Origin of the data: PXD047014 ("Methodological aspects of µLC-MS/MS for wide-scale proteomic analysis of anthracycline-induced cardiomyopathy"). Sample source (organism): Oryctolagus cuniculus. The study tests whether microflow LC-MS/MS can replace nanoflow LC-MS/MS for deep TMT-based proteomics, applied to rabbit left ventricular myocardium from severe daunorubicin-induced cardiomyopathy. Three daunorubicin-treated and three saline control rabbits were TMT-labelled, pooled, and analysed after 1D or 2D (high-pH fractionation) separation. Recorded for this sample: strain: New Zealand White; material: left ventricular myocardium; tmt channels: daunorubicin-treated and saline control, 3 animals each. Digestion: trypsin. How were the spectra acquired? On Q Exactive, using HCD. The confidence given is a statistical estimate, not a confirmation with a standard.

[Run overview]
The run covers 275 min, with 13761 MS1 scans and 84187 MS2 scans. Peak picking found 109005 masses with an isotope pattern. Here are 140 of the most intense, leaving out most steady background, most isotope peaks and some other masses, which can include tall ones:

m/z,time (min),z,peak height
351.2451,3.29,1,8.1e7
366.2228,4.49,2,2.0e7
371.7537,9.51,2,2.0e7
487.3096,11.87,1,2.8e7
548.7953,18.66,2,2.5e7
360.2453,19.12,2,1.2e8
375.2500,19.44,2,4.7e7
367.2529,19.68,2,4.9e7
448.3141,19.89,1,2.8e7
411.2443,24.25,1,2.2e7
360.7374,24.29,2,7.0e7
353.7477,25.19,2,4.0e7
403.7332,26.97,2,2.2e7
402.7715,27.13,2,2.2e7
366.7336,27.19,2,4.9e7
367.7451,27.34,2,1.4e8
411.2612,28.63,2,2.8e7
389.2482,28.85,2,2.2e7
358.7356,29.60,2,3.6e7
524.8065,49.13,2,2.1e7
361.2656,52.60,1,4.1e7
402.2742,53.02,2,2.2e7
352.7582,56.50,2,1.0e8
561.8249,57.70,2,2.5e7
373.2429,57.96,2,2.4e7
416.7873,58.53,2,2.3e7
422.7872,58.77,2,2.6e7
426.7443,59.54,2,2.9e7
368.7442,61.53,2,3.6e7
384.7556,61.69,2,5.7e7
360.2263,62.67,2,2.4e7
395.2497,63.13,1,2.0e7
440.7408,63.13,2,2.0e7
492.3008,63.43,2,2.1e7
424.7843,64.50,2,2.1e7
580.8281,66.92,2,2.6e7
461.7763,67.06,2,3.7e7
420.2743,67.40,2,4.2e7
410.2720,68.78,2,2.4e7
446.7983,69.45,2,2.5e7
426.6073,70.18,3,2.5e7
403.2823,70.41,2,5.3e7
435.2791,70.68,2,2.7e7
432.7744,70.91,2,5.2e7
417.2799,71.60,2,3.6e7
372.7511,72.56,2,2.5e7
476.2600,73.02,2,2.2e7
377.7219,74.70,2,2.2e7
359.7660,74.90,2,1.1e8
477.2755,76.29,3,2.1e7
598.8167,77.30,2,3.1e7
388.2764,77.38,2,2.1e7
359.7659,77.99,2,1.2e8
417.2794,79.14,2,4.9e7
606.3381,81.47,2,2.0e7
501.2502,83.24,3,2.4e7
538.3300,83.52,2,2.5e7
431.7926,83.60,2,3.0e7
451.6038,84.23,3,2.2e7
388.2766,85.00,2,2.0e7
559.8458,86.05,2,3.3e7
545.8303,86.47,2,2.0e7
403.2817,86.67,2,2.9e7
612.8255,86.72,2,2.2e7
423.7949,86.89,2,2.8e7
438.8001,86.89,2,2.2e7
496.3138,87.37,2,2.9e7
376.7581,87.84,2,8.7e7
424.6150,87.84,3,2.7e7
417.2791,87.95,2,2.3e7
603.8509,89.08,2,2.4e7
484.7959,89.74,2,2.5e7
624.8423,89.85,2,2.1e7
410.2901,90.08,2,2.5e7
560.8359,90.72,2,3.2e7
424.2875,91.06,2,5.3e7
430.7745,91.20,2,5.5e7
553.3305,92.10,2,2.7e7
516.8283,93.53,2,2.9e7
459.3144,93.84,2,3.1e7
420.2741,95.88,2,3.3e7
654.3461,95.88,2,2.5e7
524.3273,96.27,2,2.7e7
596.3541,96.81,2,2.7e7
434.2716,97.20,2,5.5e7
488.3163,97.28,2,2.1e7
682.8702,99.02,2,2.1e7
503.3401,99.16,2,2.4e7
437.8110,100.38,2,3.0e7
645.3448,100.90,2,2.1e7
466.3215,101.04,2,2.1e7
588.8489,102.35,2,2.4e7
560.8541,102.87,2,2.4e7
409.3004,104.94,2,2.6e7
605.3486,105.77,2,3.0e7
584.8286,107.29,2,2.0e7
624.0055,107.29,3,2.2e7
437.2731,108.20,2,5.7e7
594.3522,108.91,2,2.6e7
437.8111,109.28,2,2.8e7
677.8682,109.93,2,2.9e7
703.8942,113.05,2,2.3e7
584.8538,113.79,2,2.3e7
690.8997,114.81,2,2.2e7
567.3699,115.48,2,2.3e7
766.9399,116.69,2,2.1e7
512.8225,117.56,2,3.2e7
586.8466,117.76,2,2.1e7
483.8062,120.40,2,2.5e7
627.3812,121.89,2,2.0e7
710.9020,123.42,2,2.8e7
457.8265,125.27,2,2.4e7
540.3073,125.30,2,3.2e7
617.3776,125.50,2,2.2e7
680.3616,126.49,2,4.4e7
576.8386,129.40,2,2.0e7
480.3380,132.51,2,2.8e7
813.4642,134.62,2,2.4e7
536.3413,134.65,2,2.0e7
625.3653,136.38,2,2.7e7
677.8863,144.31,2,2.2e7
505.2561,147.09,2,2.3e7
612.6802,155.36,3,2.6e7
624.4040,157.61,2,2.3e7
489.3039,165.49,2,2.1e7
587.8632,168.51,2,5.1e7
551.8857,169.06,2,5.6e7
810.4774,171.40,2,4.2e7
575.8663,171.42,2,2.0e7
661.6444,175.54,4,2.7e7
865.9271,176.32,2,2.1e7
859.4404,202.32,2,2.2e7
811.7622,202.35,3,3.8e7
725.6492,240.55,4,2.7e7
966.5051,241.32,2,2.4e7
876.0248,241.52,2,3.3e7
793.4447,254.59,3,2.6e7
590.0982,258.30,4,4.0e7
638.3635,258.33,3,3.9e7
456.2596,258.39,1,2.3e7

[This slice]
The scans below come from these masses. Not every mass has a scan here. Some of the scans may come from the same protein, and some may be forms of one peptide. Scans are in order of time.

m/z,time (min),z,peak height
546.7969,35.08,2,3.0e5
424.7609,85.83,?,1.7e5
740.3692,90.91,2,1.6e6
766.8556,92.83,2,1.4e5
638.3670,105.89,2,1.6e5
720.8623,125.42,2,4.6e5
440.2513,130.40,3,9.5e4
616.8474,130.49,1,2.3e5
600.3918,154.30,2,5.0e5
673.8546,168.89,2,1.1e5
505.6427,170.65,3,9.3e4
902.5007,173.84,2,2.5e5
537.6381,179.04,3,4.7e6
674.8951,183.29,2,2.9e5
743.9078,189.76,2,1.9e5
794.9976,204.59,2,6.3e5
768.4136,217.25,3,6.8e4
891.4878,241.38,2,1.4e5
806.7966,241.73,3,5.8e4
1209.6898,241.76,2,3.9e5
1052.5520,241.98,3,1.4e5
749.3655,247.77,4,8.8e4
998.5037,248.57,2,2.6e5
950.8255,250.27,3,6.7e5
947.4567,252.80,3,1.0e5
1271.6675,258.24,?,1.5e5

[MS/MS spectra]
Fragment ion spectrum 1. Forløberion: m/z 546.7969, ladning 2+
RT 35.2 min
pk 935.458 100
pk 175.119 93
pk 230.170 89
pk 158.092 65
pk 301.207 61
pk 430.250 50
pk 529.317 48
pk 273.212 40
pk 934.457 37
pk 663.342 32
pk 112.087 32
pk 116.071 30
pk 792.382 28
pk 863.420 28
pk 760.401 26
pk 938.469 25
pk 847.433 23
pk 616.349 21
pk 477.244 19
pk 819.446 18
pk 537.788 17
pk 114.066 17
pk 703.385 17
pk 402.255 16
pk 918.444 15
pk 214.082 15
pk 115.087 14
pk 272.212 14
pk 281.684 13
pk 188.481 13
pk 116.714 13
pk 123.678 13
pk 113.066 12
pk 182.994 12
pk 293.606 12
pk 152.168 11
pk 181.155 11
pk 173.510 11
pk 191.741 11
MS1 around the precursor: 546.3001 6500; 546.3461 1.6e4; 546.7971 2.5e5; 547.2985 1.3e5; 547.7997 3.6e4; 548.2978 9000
Fragment assignments:
ion	m/z
y1	175.12
tag ion	230.17
y1-NH3	158.09
b1	301.21
b2	430.25
b3	529.32
a1	273.21
y7	663.34
Imm-R-NH3	112.09
y8	792.38
b6	760.40
b7	847.43
b4	616.35
y5	477.24
a7	819.45
precursor-H2O++	537.79
b5	703.39
a2	402.26
Peptide call: (tmt)-AEVSSGSAR (prob. 99%)
Protein: Adenylate kinase isoenzyme 1 (AK1, P00569)

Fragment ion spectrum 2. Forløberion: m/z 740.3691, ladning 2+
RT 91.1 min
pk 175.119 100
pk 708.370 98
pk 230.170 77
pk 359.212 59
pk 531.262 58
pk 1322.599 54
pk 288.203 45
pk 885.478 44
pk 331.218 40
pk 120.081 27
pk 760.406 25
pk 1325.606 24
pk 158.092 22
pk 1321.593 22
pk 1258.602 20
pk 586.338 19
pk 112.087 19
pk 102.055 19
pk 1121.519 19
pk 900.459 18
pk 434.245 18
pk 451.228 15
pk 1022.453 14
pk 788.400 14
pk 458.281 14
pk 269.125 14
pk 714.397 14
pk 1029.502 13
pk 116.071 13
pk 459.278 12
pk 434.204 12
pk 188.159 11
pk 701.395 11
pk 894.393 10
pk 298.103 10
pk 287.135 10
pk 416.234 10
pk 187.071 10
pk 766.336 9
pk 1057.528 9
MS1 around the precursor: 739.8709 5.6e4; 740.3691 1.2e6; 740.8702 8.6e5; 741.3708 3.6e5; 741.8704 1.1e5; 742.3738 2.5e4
Fragment assignments:
ion	m/z
y1	175.12
tag ion	230.17
b1	359.21
a1	331.22
Imm-F	120.08
y1-NH3	158.09
b3	586.34
Imm-R-NH3	112.09
Imm-E	102.06
y9	1121.52
b6	900.46
y3	451.23
y8	1022.45
b2	458.28
b4	714.40
b7	1029.50
y3-NH3	434.20
y7	894.39
y2-NH3	287.14
y6	766.34
Peptide call: (tmt)-EVQQGEEFER (prob. 99%)
Protein: Adenylate kinase isoenzyme 1 (AK1, P00569) (or a close relative)

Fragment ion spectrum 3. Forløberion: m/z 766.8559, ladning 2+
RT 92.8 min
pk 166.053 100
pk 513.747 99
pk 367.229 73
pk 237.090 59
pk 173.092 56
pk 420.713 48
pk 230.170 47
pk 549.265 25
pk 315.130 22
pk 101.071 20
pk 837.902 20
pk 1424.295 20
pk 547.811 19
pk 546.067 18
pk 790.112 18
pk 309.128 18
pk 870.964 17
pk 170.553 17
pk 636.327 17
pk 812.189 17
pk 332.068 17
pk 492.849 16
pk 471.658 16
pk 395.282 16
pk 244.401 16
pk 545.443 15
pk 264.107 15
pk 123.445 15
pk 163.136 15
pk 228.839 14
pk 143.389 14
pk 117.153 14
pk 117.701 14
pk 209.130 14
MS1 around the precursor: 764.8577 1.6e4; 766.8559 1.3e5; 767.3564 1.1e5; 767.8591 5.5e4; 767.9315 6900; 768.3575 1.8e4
Fragment assignments: no assignments
Peptide call: unassigned

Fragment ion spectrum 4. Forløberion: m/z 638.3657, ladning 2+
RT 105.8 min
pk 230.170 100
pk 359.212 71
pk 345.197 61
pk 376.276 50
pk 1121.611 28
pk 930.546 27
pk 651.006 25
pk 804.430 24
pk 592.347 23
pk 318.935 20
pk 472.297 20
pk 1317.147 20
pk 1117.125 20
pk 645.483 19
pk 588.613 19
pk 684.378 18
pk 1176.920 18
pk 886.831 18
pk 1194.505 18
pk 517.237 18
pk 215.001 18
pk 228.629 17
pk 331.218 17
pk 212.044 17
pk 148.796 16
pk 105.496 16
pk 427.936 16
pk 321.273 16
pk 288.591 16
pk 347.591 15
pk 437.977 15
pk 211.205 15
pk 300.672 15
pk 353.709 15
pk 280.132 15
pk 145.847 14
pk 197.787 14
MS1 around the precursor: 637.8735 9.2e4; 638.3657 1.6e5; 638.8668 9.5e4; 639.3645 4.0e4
Fragment assignments:
ion	m/z
tag ion	230.17
b1	359.21
y1	376.28
y5	804.43
y3	592.35
b2	472.30
b4	684.38
a1	331.22
Peptide call: (tmt)-ELPDSEK(tmt) (prob. 40%)
Protein: Transcription factor A, mitochondrial (TFAM, G1T7C0), if the peptide is right

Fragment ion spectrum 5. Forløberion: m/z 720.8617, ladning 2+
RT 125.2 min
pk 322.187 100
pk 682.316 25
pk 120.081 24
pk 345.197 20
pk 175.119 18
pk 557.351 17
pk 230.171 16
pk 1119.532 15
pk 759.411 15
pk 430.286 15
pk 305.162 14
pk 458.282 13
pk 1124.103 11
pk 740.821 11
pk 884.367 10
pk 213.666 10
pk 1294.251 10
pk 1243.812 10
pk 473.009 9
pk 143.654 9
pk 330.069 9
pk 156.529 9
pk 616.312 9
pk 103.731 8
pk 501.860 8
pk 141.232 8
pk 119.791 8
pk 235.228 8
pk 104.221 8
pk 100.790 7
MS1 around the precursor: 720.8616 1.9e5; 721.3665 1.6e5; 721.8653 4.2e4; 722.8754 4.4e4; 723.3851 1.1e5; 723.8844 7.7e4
Fragment assignments:
ion	m/z
y2	322.19
y6	682.32
Imm-F	120.08
b1	345.20
y1	175.12
b3	557.35
tag ion	230.17
b9	1119.53
b5	759.41
a2	430.29
y2-NH3	305.16
b2	458.28
y8	884.37
Peptide call: (tmt)-DIVSDTSGDFR (prob. 99%)
Protein: Annexin (ICE2, A0A5F9DEV8)

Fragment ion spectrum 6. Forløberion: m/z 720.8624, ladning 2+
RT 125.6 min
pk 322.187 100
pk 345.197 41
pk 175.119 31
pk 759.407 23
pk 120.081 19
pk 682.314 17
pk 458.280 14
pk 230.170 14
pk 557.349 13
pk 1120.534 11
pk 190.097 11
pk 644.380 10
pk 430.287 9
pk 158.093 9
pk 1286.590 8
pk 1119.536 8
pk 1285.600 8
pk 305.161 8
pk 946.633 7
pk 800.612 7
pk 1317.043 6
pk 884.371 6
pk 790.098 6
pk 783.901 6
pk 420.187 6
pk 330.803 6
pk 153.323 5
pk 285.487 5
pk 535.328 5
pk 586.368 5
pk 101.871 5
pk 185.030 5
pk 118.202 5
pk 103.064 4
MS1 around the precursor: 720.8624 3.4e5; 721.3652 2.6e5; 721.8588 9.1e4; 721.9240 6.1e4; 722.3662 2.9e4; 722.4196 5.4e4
Same precursor as scan 5 and at about the same time. Recurring here: that scan's b2, b3, b5, b9, y1, y2, y6 and y8.
Fragment assignments:
ion	m/z
y2	322.19
b1	345.20
y1	175.12
b5	759.41
Imm-F	120.08
y6	682.31
b2	458.28
tag ion	230.17
b3	557.35
b4	644.38
a2	430.29
y1-NH3	158.09
b9	1119.54
y2-NH3	305.16
y8	884.37
y3-NH3	420.19
Peptide call: (tmt)-DIVSDTSGDFR (prob. 99%)
Protein: Annexin (ICE2, A0A5F9DEV8)

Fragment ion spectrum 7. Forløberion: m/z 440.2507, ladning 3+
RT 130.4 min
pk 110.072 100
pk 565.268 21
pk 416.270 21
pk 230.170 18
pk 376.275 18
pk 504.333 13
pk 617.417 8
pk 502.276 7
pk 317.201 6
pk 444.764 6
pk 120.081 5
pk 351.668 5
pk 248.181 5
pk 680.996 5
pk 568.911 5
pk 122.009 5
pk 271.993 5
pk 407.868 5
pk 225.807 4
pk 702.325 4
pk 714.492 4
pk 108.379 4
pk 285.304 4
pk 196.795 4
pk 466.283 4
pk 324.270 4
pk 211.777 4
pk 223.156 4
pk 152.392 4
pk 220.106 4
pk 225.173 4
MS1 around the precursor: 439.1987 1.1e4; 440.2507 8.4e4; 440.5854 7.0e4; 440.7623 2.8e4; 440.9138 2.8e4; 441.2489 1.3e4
Fragment assignments:
ion	m/z
Imm-H	110.07
b3	565.27
b2	416.27
tag ion	230.17
y1	376.28
y2	504.33
y3	617.42
b1	317.20
b4++	351.67
b4	702.33
Peptide call: (tmt)-SVC(mmts)HLQK(tmt) (prob. 99%)
Protein: Annexin (ICE2, A0A5F9DEV8)

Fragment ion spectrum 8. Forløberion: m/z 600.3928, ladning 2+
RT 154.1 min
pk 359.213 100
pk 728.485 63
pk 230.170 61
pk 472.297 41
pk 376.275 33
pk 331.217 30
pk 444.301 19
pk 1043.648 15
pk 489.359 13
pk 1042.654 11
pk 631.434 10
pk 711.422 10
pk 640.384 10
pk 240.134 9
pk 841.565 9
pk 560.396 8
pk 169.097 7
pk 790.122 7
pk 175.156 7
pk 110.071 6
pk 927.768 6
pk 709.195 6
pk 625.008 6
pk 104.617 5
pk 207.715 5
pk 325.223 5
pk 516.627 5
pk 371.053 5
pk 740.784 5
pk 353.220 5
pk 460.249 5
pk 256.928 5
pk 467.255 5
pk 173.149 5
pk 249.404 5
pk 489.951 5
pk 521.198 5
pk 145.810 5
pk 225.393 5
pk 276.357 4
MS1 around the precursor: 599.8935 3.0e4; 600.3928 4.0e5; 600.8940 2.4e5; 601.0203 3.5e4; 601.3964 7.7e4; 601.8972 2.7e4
Fragment assignments:
ion	m/z
b1	359.21
y5	728.49
tag ion	230.17
b2	472.30
y1	376.28
a1	331.22
a2	444.30
y2	489.36
y4	631.43
b5	711.42
b4	640.38
int PAA	240.13
y6	841.57
y3	560.40
int PA	169.10
int LPAA	353.22
Peptide call: (tmt)-ELPAALK(tmt) (prob. 99%)
Protein: Annexin (ICE2, A0A5F9DEV8)

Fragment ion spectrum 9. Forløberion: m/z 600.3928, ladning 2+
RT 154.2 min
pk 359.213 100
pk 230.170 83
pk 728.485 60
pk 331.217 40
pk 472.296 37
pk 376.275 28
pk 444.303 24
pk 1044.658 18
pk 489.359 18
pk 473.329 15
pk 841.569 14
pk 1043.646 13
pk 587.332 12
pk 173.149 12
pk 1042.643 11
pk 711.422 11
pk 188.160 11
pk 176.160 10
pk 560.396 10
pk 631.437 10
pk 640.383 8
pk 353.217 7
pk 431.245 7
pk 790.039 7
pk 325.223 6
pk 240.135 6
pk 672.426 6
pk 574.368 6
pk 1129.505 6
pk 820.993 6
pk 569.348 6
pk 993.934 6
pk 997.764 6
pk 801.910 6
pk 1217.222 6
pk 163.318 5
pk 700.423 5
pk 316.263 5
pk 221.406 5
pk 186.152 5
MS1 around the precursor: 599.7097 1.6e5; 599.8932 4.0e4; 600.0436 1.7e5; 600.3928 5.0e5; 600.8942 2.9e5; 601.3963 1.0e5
Same precursor as scan 8 and at about the same time. Recurring here: that scan's b4, b5, y1, y2, y3, y4, y5 and y6.
Fragment assignments:
ion	m/z
b1	359.21
tag ion	230.17
y5	728.49
a1	331.22
b2	472.30
y1	376.28
a2	444.30
y2	489.36
y6	841.57
b5	711.42
y3	560.40
y4	631.44
b4	640.38
int LPAA	353.22
int PAA	240.14
b3	569.35
Peptide call: (tmt)-ELPAALK(tmt) (prob. 99%)
Protein: Annexin (ICE2, A0A5F9DEV8)

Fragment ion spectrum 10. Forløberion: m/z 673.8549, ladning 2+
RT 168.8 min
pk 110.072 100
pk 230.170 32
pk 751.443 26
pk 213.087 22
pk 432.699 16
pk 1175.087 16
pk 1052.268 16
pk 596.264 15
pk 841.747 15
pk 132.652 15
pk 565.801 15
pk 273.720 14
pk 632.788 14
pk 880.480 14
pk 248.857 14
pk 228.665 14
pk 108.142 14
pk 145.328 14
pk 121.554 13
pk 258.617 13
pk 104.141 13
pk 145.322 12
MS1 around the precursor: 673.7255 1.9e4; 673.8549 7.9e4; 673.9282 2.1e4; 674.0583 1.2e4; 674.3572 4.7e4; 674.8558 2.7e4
Fragment assignments:
ion	m/z
Imm-H	110.07
tag ion	230.17
y4	751.44
b2-H2O	213.09
b5	596.26
y5	880.48
Peptide call: (ac)-STVHEILC(mmts)K(tmt) (prob. 90%)
Protein: Annexin (ICE2, A0A5F9DEV8)

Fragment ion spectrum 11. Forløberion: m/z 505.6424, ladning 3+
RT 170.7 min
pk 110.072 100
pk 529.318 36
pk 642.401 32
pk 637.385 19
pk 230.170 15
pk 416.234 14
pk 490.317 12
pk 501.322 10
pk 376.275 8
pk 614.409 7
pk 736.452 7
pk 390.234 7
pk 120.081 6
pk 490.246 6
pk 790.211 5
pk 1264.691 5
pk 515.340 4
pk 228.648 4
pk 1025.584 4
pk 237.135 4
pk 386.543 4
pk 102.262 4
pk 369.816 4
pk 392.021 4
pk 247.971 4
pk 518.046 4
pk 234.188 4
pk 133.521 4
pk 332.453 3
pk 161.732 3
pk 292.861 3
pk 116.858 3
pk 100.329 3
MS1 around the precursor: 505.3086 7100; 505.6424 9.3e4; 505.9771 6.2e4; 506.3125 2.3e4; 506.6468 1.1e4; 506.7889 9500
Fragment assignments:
ion	m/z
Imm-H	110.07
b3	529.32
b4	642.40
y3	637.39
tag ion	230.17
b2	416.23
y2	490.32
a3	501.32
y1	376.28
a4	614.41
y4	736.45
b5++	390.23
Imm-F	120.08
int HV	237.14
Peptide call: (tmt)-GELIHVFNK(tmt) (prob. 99%)
Protein: 5'-nucleotidase (A1BN59)

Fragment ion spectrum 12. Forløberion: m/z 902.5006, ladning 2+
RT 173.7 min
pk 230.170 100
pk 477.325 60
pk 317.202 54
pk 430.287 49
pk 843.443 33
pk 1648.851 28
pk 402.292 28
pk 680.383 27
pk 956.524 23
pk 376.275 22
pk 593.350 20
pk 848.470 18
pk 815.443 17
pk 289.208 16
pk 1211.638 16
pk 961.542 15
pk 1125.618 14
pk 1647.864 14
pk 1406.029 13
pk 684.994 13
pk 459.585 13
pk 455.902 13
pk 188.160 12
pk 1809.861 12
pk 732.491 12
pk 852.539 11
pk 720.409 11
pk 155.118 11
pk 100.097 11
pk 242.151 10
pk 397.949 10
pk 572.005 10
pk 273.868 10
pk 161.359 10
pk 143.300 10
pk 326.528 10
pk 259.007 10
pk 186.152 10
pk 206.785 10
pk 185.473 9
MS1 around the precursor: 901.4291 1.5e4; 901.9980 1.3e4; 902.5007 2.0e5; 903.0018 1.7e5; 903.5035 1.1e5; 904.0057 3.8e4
Fragment assignments:
ion	m/z
tag ion	230.17
y2	477.33
b1	317.20
b2	430.29
b5	843.44
a2	402.29
b4	680.38
b6	956.52
y1	376.28
b3	593.35
y5	848.47
a1	289.21
y8	1211.64
y6	961.54
y4	720.41
int IQ	242.15
Peptide call: (tmt)-SLYSYIQQDTK(tmt) (prob. 99%)
Protein: Annexin (ICE2, A0A5F9DEV8)

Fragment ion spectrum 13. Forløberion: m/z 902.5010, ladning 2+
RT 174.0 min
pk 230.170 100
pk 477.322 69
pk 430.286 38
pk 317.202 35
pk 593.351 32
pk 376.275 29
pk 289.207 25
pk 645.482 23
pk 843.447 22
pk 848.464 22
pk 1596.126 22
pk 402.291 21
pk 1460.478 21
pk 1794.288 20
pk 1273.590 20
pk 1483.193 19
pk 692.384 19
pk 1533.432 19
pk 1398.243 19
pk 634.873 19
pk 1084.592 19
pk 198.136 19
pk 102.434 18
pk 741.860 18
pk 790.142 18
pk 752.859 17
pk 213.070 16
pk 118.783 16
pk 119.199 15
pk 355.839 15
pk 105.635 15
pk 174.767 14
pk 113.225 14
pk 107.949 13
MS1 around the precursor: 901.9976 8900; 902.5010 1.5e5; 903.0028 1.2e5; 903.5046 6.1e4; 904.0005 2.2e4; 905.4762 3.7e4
Same precursor as scan 12 and at about the same time. Shared peaks include scan 12's b1, b2, b3, b5, y1, y2 and y5.
Fragment assignments:
ion	m/z
tag ion	230.17
y2	477.32
b2	430.29
b1	317.20
b3	593.35
y1	376.28
a1	289.21
b5	843.45
y5	848.46
a2	402.29
b7	1084.59
Peptide call: (tmt)-SLYSYIQQDTK(tmt) (prob. 99%)
Protein: Annexin (ICE2, A0A5F9DEV8)

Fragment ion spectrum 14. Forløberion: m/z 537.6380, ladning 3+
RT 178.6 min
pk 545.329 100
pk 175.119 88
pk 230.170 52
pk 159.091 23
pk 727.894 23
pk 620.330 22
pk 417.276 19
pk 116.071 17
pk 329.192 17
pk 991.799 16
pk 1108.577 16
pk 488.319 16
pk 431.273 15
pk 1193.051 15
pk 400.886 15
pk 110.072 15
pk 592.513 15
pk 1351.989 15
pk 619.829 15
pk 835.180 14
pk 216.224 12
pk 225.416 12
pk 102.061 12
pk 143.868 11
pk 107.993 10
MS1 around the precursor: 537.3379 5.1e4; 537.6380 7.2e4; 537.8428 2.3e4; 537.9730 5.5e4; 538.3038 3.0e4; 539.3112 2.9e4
Fragment assignments: no assignments
Peptide call: no peptide assigned

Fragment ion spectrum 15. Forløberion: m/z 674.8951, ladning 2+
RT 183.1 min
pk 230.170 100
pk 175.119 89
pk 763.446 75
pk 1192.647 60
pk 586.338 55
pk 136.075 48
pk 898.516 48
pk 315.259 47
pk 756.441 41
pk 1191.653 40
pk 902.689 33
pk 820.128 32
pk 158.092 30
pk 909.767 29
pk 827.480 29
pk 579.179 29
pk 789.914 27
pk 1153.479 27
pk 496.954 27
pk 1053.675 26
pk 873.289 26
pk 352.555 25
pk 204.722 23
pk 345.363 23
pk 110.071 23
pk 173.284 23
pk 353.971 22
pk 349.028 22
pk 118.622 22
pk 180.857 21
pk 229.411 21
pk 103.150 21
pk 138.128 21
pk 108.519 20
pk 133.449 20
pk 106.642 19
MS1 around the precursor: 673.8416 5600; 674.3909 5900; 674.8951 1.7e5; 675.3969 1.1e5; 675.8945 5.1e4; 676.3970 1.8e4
Fragment assignments:
ion	m/z
tag ion	230.17
y1	175.12
y7	763.45
b3	586.34
Imm-Y	136.08
b7	898.52
a1	315.26
b5	756.44
y1-NH3	158.09
b6	827.48
Peptide call: (tmt)-LQDLGAALYR (prob. 98%)
Protein: Inactive ADP-ribosyltransferase ARH2 (G1TTI0)

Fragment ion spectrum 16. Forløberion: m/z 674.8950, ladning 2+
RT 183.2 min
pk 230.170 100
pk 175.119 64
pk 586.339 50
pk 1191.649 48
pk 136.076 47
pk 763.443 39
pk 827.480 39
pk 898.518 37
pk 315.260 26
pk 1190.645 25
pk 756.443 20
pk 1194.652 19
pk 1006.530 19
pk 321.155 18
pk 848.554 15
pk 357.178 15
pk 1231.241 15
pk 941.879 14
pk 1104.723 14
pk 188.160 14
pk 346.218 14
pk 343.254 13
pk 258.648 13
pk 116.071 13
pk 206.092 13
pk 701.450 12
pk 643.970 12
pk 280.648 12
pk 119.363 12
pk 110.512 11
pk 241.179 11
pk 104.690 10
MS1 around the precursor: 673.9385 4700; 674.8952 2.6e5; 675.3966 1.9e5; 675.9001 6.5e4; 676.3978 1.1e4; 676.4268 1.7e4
Same precursor as scan 15 and at about the same time. The peaks in common include scan 15's b3, b5, b6, b7, y1 and y7.
Fragment assignments:
ion	m/z
tag ion	230.17
y1	175.12
b3	586.34
Imm-Y	136.08
y7	763.44
b6	827.48
b7	898.52
a1	315.26
b5	756.44
y9	1006.53
y2-NH3	321.16
int QDL	357.18
b1	343.25
Peptide call: (tmt)-LQDLGAALYR (prob. 99%)
Protein: Inactive ADP-ribosyltransferase ARH2 (G1TTI0)

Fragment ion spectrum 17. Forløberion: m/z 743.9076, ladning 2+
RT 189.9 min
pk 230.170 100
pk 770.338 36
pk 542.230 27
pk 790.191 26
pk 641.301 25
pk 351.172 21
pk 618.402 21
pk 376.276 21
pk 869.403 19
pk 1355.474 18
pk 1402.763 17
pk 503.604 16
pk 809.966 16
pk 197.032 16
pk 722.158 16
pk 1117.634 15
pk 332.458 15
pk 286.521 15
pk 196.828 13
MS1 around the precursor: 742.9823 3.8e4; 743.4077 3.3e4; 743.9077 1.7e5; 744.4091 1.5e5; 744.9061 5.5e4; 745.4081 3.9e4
Fragment assignments:
ion	m/z
tag ion	230.17
b4	770.34
b2	542.23
b3	641.30
a1	351.17
y3	618.40
y1	376.28
b5	869.40
Peptide call: (tmt)-C(mmts)YVEVIEK(tmt) (prob. 85%)
Protein: Inactive ADP-ribosyltransferase ARH2 (G1TTI0)

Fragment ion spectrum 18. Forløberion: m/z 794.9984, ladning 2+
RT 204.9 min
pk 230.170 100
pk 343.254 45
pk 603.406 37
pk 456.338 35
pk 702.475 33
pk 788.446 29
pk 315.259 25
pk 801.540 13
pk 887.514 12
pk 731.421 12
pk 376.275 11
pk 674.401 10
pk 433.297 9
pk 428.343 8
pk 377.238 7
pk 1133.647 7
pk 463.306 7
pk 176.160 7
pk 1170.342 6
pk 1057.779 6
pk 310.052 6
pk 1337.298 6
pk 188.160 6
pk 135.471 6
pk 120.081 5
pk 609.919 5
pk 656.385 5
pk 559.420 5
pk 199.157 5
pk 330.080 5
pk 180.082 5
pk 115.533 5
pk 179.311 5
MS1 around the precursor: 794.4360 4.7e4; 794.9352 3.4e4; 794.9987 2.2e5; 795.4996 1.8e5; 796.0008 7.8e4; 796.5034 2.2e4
Fragment assignments:
ion	m/z
tag ion	230.17
b1	343.25
b3	603.41
b2	456.34
b4	702.48
y7	788.45
a1	315.26
b5	801.54
y8	887.51
y6	731.42
y1	376.28
y5	674.40
y2	433.30
a2	428.34
y10	1133.65
Imm-F	120.08
Peptide call: (tmt)-IIFVVGGPGSGK(tmt) (prob. 99%)
Protein: Adenylate kinase isoenzyme 1 (AK1, P00569)

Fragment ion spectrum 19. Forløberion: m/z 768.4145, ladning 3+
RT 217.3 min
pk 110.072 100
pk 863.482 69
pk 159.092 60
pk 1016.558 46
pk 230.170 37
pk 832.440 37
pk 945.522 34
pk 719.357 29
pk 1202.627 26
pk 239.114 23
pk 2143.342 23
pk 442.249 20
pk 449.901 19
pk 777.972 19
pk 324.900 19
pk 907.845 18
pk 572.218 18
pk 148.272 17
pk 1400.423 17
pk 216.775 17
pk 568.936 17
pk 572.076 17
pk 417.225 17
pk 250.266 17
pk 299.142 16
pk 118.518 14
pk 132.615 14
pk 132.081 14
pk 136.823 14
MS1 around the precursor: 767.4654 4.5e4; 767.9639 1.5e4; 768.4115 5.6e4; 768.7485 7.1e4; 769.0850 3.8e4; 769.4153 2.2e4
Fragment assignments:
ion	m/z
Imm-H	110.07
y5	863.48
Imm-W	159.09
b7	1016.56
tag ion	230.17
b5	832.44
b6	945.52
b4	719.36
b8	1202.63
int HT	239.11
b2	442.25
Peptide call: (tmt)-PDNYLLAWHTPFNEK(tmt) (prob. 99%)
Protein: Inactive ADP-ribosyltransferase ARH2 (G1TTI0)

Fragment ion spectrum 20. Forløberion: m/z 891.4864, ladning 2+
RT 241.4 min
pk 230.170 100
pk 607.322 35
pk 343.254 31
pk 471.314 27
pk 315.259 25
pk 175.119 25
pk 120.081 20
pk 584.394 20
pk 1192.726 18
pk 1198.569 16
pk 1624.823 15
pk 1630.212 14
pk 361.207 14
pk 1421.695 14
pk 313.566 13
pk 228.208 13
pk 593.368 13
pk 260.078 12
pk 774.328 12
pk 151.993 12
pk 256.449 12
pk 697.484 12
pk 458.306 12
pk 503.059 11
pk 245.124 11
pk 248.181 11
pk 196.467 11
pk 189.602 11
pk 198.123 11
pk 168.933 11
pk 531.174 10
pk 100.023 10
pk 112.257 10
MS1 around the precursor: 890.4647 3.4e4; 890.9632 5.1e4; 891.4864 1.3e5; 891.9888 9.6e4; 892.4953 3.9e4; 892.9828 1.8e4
Fragment assignments:
ion	m/z
tag ion	230.17
y5	607.32
b1	343.25
b2	471.31
a1	315.26
y1	175.12
Imm-F	120.08
b3	584.39
y10	1198.57
y12-H2O	1421.70
b4	697.48
y2-NH3	245.12
Peptide call: (tmt)-LQIITDFDMTLSR (prob. 99%)
Protein: 5'-nucleotidase (A1BN59)

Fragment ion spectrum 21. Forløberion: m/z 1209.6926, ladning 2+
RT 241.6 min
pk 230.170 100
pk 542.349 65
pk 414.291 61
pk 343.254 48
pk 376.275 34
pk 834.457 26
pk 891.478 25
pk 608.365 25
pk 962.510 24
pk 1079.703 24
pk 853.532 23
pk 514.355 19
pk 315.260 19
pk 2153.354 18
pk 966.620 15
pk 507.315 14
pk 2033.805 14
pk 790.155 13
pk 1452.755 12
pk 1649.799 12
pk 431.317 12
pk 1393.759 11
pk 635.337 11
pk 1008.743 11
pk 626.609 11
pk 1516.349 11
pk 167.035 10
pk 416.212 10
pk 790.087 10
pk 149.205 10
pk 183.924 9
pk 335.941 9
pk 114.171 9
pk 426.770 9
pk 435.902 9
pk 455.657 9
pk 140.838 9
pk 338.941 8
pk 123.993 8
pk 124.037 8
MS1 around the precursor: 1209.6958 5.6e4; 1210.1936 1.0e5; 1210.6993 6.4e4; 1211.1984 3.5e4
Fragment assignments:
ion	m/z
tag ion	230.17
b3	542.35
b2	414.29
b1	343.25
y1	376.28
y5	834.46
y6	891.48
y3	608.37
y7	962.51
b8	1079.70
b6	853.53
a3	514.36
a1	315.26
b7	966.62
y2	507.32
y11	1452.76
Peptide call: (tmt)-IAQPTLLLYVDAGPETMK(tmt) (prob. 99%)
Protein: a variant or close relative of Adenylate kinase isoenzyme 1 (AK1, P00569)

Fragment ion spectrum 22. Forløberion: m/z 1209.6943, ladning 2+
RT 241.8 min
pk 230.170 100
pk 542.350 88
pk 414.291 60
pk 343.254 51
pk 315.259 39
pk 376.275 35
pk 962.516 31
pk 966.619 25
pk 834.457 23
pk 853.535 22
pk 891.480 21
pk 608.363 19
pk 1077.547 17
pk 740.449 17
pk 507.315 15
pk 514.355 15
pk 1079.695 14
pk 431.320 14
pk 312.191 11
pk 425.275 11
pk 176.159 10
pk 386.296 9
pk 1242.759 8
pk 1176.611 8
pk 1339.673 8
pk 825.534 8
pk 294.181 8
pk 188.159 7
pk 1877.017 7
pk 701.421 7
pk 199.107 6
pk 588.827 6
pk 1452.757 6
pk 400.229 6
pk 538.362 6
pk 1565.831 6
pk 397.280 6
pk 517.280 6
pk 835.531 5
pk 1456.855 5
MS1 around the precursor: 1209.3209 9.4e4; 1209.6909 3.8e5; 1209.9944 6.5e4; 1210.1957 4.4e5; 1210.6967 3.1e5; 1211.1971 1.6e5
The same precursor as scan 21 and at about the same time. The peaks in common include that scan's b8, y1, y2, y3, y5, y6, y7 and y11.
Fragment assignments:
ion	m/z
tag ion	230.17
b3	542.35
b2	414.29
b1	343.25
a1	315.26
y1	376.28
y7	962.52
b7	966.62
y5	834.46
b6	853.54
y6	891.48
y3	608.36
y8	1077.55
b5	740.45
y2	507.32
a3	514.36
b8	1079.70
int PTL	312.19
int PTLL	425.28
a2	386.30
b9	1242.76
y9	1176.61
y10	1339.67
a6	825.53
int PTL-H2O	294.18
y15	1877.02
int PTLLLY	701.42
int PT	199.11
y11	1452.76
int PTLLL	538.36
y12	1565.83
b6-H2O	835.53
b11	1456.86
Peptide call: (tmt)-IAQPTLLLYVDAGPETMK(tmt) (prob. 99%)
Protein: a variant or close relative of Adenylate kinase isoenzyme 1 (AK1, P00569)

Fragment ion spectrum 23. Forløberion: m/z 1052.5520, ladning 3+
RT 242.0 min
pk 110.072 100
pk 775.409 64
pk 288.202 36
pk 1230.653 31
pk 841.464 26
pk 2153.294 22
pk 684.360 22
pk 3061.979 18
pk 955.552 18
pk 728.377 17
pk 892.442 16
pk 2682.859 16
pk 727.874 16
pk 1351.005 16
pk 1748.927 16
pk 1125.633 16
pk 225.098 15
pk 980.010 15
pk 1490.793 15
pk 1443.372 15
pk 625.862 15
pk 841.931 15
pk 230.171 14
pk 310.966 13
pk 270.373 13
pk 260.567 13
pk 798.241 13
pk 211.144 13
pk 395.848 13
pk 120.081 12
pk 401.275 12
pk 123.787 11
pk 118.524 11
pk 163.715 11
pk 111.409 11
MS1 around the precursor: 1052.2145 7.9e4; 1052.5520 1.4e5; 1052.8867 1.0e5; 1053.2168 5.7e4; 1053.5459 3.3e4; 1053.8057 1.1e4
Fragment assignments:
ion	m/z
Imm-H	110.07
y6	775.41
y2	288.20
b10	1230.65
b7	841.46
b11++	684.36
y13-NH3++	728.38
b12++	727.87
int HS	225.10
b14++	841.93
tag ion	230.17
int PL	211.14
Imm-F	120.08
Peptide call: (tmt)-VTGPEGALFEHSVETPLVTADPFQDLR as its M+1 isotope (prob. 90%)
Protein: Gamma-sarcoglycan (SGCG, A0A5F9DSN9)

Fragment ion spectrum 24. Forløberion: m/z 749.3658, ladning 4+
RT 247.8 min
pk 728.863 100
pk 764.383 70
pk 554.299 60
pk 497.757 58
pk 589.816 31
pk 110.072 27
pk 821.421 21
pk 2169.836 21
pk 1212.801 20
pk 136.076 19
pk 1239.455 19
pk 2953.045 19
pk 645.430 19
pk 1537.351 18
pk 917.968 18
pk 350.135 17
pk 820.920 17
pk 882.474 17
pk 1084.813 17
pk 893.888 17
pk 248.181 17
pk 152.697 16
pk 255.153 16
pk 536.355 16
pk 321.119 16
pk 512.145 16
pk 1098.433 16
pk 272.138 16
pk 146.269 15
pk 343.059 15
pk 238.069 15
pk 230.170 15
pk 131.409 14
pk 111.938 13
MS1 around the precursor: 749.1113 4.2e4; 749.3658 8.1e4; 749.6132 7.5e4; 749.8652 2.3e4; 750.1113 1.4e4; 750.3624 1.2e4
Fragment assignments:
ion	m/z
b11++	728.86
b12++	764.38
b8++	554.30
b7++	497.76
b9++	589.82
Imm-H	110.07
b13++ M+1	821.42
Imm-Y	136.08
int AYD	350.14
b13++	820.92
y9	1098.43
tag ion	230.17
Peptide call: (tmt)-RGHDAPMIAYDALLAAGSSWDELC(mmts)R as its M+1 isotope (prob. 90%)
Protein: Inactive ADP-ribosyltransferase ARH2 (G1TTI0)

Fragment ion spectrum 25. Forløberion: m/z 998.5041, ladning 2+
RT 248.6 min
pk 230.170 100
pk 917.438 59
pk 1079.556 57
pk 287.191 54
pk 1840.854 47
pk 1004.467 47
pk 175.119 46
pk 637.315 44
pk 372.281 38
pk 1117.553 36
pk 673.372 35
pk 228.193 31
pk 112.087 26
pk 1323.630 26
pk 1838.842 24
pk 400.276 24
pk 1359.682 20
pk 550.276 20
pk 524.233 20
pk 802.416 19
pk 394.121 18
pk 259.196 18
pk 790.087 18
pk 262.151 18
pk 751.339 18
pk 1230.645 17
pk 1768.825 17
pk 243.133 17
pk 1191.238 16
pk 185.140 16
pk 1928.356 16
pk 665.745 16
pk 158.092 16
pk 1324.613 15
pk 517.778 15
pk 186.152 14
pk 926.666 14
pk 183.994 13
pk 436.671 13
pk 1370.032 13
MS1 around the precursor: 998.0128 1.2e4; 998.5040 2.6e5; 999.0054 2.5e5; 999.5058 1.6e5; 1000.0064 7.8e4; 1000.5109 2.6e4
Fragment assignments:
ion	m/z
tag ion	230.17
b7	917.44
y9	1079.56
b1	287.19
b8	1004.47
y1	175.12
y5	637.32
a2	372.28
b9	1117.55
b5	673.37
Imm-R-NH3	112.09
y11	1323.63
b2	400.28
b11	1359.68
y4	524.23
b6	802.42
y3-NH3	394.12
a1	259.20
y2	262.15
b10	1230.65
int IE	243.13
y1-NH3	158.09
Peptide call: (tmt)-GLGTDEDSLIEIIC(mmts)SR (prob. 99%)
Protein: Annexin (ICE2, A0A5F9DEV8)

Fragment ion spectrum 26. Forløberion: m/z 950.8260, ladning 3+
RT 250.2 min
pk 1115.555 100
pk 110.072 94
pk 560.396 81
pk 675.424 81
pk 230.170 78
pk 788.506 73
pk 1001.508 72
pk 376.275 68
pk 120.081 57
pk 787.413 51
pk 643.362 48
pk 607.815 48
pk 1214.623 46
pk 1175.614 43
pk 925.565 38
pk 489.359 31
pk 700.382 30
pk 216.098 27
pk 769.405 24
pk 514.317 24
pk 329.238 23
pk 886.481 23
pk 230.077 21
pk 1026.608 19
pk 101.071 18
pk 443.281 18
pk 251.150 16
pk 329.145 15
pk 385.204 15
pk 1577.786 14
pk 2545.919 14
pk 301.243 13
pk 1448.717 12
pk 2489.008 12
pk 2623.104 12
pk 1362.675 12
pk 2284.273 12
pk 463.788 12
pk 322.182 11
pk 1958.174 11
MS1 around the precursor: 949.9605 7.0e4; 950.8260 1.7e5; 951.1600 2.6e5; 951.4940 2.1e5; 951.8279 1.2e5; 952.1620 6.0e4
Fragment assignments:
ion	m/z
b9	1115.56
Imm-H	110.07
y3	560.40
y4	675.42
tag ion	230.17
y5	788.51
b8	1001.51
y1	376.28
Imm-F	120.08
b6	787.41
b4	643.36
b10	1214.62
y8	1175.61
y6	925.57
y2	489.36
b5	700.38
int SQ	216.10
b6-H2O	769.41
b3	514.32
b1	329.24
b7	886.48
int DN	230.08
y7	1026.61
Imm-Q	101.07
b2	443.28
int HL	251.15
int VDN	329.15
a1	301.24
b12	1448.72
Peptide call: (tmt)-VNAEGSVDNVFSQVC(mmts)THLDALK(tmt) (prob. 99%)
Protein: Adenylate kinase isoenzyme 1 (AK1, P00569)

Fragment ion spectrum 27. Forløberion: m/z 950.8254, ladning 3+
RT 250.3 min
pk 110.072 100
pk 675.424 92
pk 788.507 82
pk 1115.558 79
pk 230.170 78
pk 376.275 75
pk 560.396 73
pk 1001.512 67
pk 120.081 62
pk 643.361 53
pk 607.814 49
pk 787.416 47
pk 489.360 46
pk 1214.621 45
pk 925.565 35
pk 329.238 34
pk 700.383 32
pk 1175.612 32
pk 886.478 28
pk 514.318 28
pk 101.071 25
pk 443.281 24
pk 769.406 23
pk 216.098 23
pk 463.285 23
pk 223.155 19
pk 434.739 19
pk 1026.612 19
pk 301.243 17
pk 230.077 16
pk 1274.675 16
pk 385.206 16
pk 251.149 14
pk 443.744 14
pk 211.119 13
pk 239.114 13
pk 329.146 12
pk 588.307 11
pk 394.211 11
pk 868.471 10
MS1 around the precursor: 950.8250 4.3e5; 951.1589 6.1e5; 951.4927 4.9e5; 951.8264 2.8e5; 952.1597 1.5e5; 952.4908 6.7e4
Same precursor as scan 26 and at about the same time. Recurring here: scan 26's y1, y2, y3, y4, y5, y6, y7 and y8.
Fragment assignments:
ion	m/z
Imm-H	110.07
y4	675.42
y5	788.51
b9	1115.56
tag ion	230.17
y1	376.28
y3	560.40
b8	1001.51
Imm-F	120.08
b4	643.36
b6	787.42
y2	489.36
b10	1214.62
y6	925.57
b1	329.24
b5	700.38
y8	1175.61
b7	886.48
b3	514.32
Imm-Q	101.07
b2	443.28
b6-H2O	769.41
int SQ	216.10
y6++	463.29
int HL-CO	223.16
y7	1026.61
a1	301.24
int DN	230.08
y9	1274.68
int HL	251.15
int TH-CO	211.12
int TH	239.11
int VDN	329.15
y8++	588.31
Peptide call: (tmt)-VNAEGSVDNVFSQVC(mmts)THLDALK(tmt) (prob. 99%)
Protein: Adenylate kinase isoenzyme 1 (AK1, P00569)

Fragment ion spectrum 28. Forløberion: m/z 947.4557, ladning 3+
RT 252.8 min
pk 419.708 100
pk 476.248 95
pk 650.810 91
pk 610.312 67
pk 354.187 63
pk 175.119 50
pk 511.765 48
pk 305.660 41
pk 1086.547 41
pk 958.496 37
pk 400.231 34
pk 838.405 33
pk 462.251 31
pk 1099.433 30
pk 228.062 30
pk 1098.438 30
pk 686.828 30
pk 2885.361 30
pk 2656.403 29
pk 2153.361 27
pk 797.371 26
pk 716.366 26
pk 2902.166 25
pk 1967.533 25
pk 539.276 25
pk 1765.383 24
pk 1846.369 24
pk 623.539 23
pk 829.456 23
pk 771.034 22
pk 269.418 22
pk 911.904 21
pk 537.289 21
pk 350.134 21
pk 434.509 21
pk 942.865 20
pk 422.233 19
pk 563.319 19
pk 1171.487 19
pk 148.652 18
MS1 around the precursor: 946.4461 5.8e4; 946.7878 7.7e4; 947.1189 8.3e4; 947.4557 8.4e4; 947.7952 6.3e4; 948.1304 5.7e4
Fragment assignments:
ion	m/z
b6++	419.71
b7++	476.25
b10++	650.81
b4	610.31
b5++	354.19
y1	175.12
b8++	511.77
b4++	305.66
b6	838.41
y9 M+1	1099.43
y9	1098.44
b3	539.28
int AYD	350.13
Peptide call: (tmt)-GHDAPMIAYDALLAAGSSWDELC(mmts)R as its M+3 isotope (prob. 90%)
Protein: Inactive ADP-ribosyltransferase ARH2 (G1TTI0)

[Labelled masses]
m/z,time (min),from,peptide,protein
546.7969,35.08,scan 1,(tmt)-AEVSSGSAR,AK1
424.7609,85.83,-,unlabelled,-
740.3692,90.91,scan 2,(tmt)-EVQQGEEFER,AK1 (or a close relative)
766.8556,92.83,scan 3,unlabelled,-
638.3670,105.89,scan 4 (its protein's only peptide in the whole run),(tmt)-ELPDSEK(tmt) (only a guess),"TFAM, if the peptide is right (rests on one peptide)"
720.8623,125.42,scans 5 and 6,(tmt)-DIVSDTSGDFR,ICE2
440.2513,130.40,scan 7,(tmt)-SVC(mmts)HLQK(tmt),ICE2
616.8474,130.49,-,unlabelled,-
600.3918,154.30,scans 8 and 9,(tmt)-ELPAALK(tmt),ICE2
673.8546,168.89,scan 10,(ac)-STVHEILC(mmts)K(tmt),ICE2
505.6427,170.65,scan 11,(tmt)-GELIHVFNK(tmt),5'-nucleotidase (A1BN59)
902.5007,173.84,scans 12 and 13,(tmt)-SLYSYIQQDTK(tmt),ICE2
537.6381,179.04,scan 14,unlabelled,-
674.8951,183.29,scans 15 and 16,(tmt)-LQDLGAALYR,Inactive ADP-ribosyltransferase ARH2 (G1TTI0)
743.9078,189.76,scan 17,(tmt)-C(mmts)YVEVIEK(tmt),Inactive ADP-ribosyltransferase ARH2 (G1TTI0)
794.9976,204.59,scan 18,(tmt)-IIFVVGGPGSGK(tmt),AK1
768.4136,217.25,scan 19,(tmt)-PDNYLLAWHTPFNEK(tmt),Inactive ADP-ribosyltransferase ARH2 (G1TTI0)
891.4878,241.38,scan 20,(tmt)-LQIITDFDMTLSR,5'-nucleotidase (A1BN59)
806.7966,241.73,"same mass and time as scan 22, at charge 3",(tmt)-IAQPTLLLYVDAGPETMK(tmt),a variant or close relative of AK1
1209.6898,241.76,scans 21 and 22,(tmt)-IAQPTLLLYVDAGPETMK(tmt),a variant or close relative of AK1
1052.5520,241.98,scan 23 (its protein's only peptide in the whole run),(tmt)-VTGPEGALFEHSVETPLVTADPFQDLR as its M+1 isotope,SGCG (rests on one peptide)
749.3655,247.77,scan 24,(tmt)-RGHDAPMIAYDALLAAGSSWDELC(mmts)R as its M+1 isotope,Inactive ADP-ribosyltransferase ARH2 (G1TTI0)
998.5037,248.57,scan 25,(tmt)-GLGTDEDSLIEIIC(mmts)SR,ICE2
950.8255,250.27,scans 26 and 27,(tmt)-VNAEGSVDNVFSQVC(mmts)THLDALK(tmt),AK1
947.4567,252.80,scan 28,(tmt)-GHDAPMIAYDALLAAGSSWDELC(mmts)R as its M+3 isotope,Inactive ADP-ribosyltransferase ARH2 (G1TTI0)
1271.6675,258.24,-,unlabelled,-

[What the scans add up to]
- Scans 1, 2, 18, 21, 22, 26 and 27: 5 peptides of Adenylate kinase isoenzyme 1 (AK1, P00569) or of its close relatives.
- Scans 5, 6, 7, 8, 9, 10, 12, 13 and 25: 6 peptides of Annexin (ICE2, A0A5F9DEV8). These scans cover residues 2-10, 82-88, 120-135, 158-168, 221-227 and 314-324 of its 382 residues.
- Scans 11 and 20: 2 peptides of 5'-nucleotidase (A1BN59). These scans cover residues 44-56 and 205-213 of its 297 residues.
- Scans 15, 16, 17, 19, 24 and 28: 5 peptides of Inactive ADP-ribosyltransferase ARH2 (G1TTI0). These scans cover residues 85-92, 111-125, 271-295 and 338-347 of its 353 residues.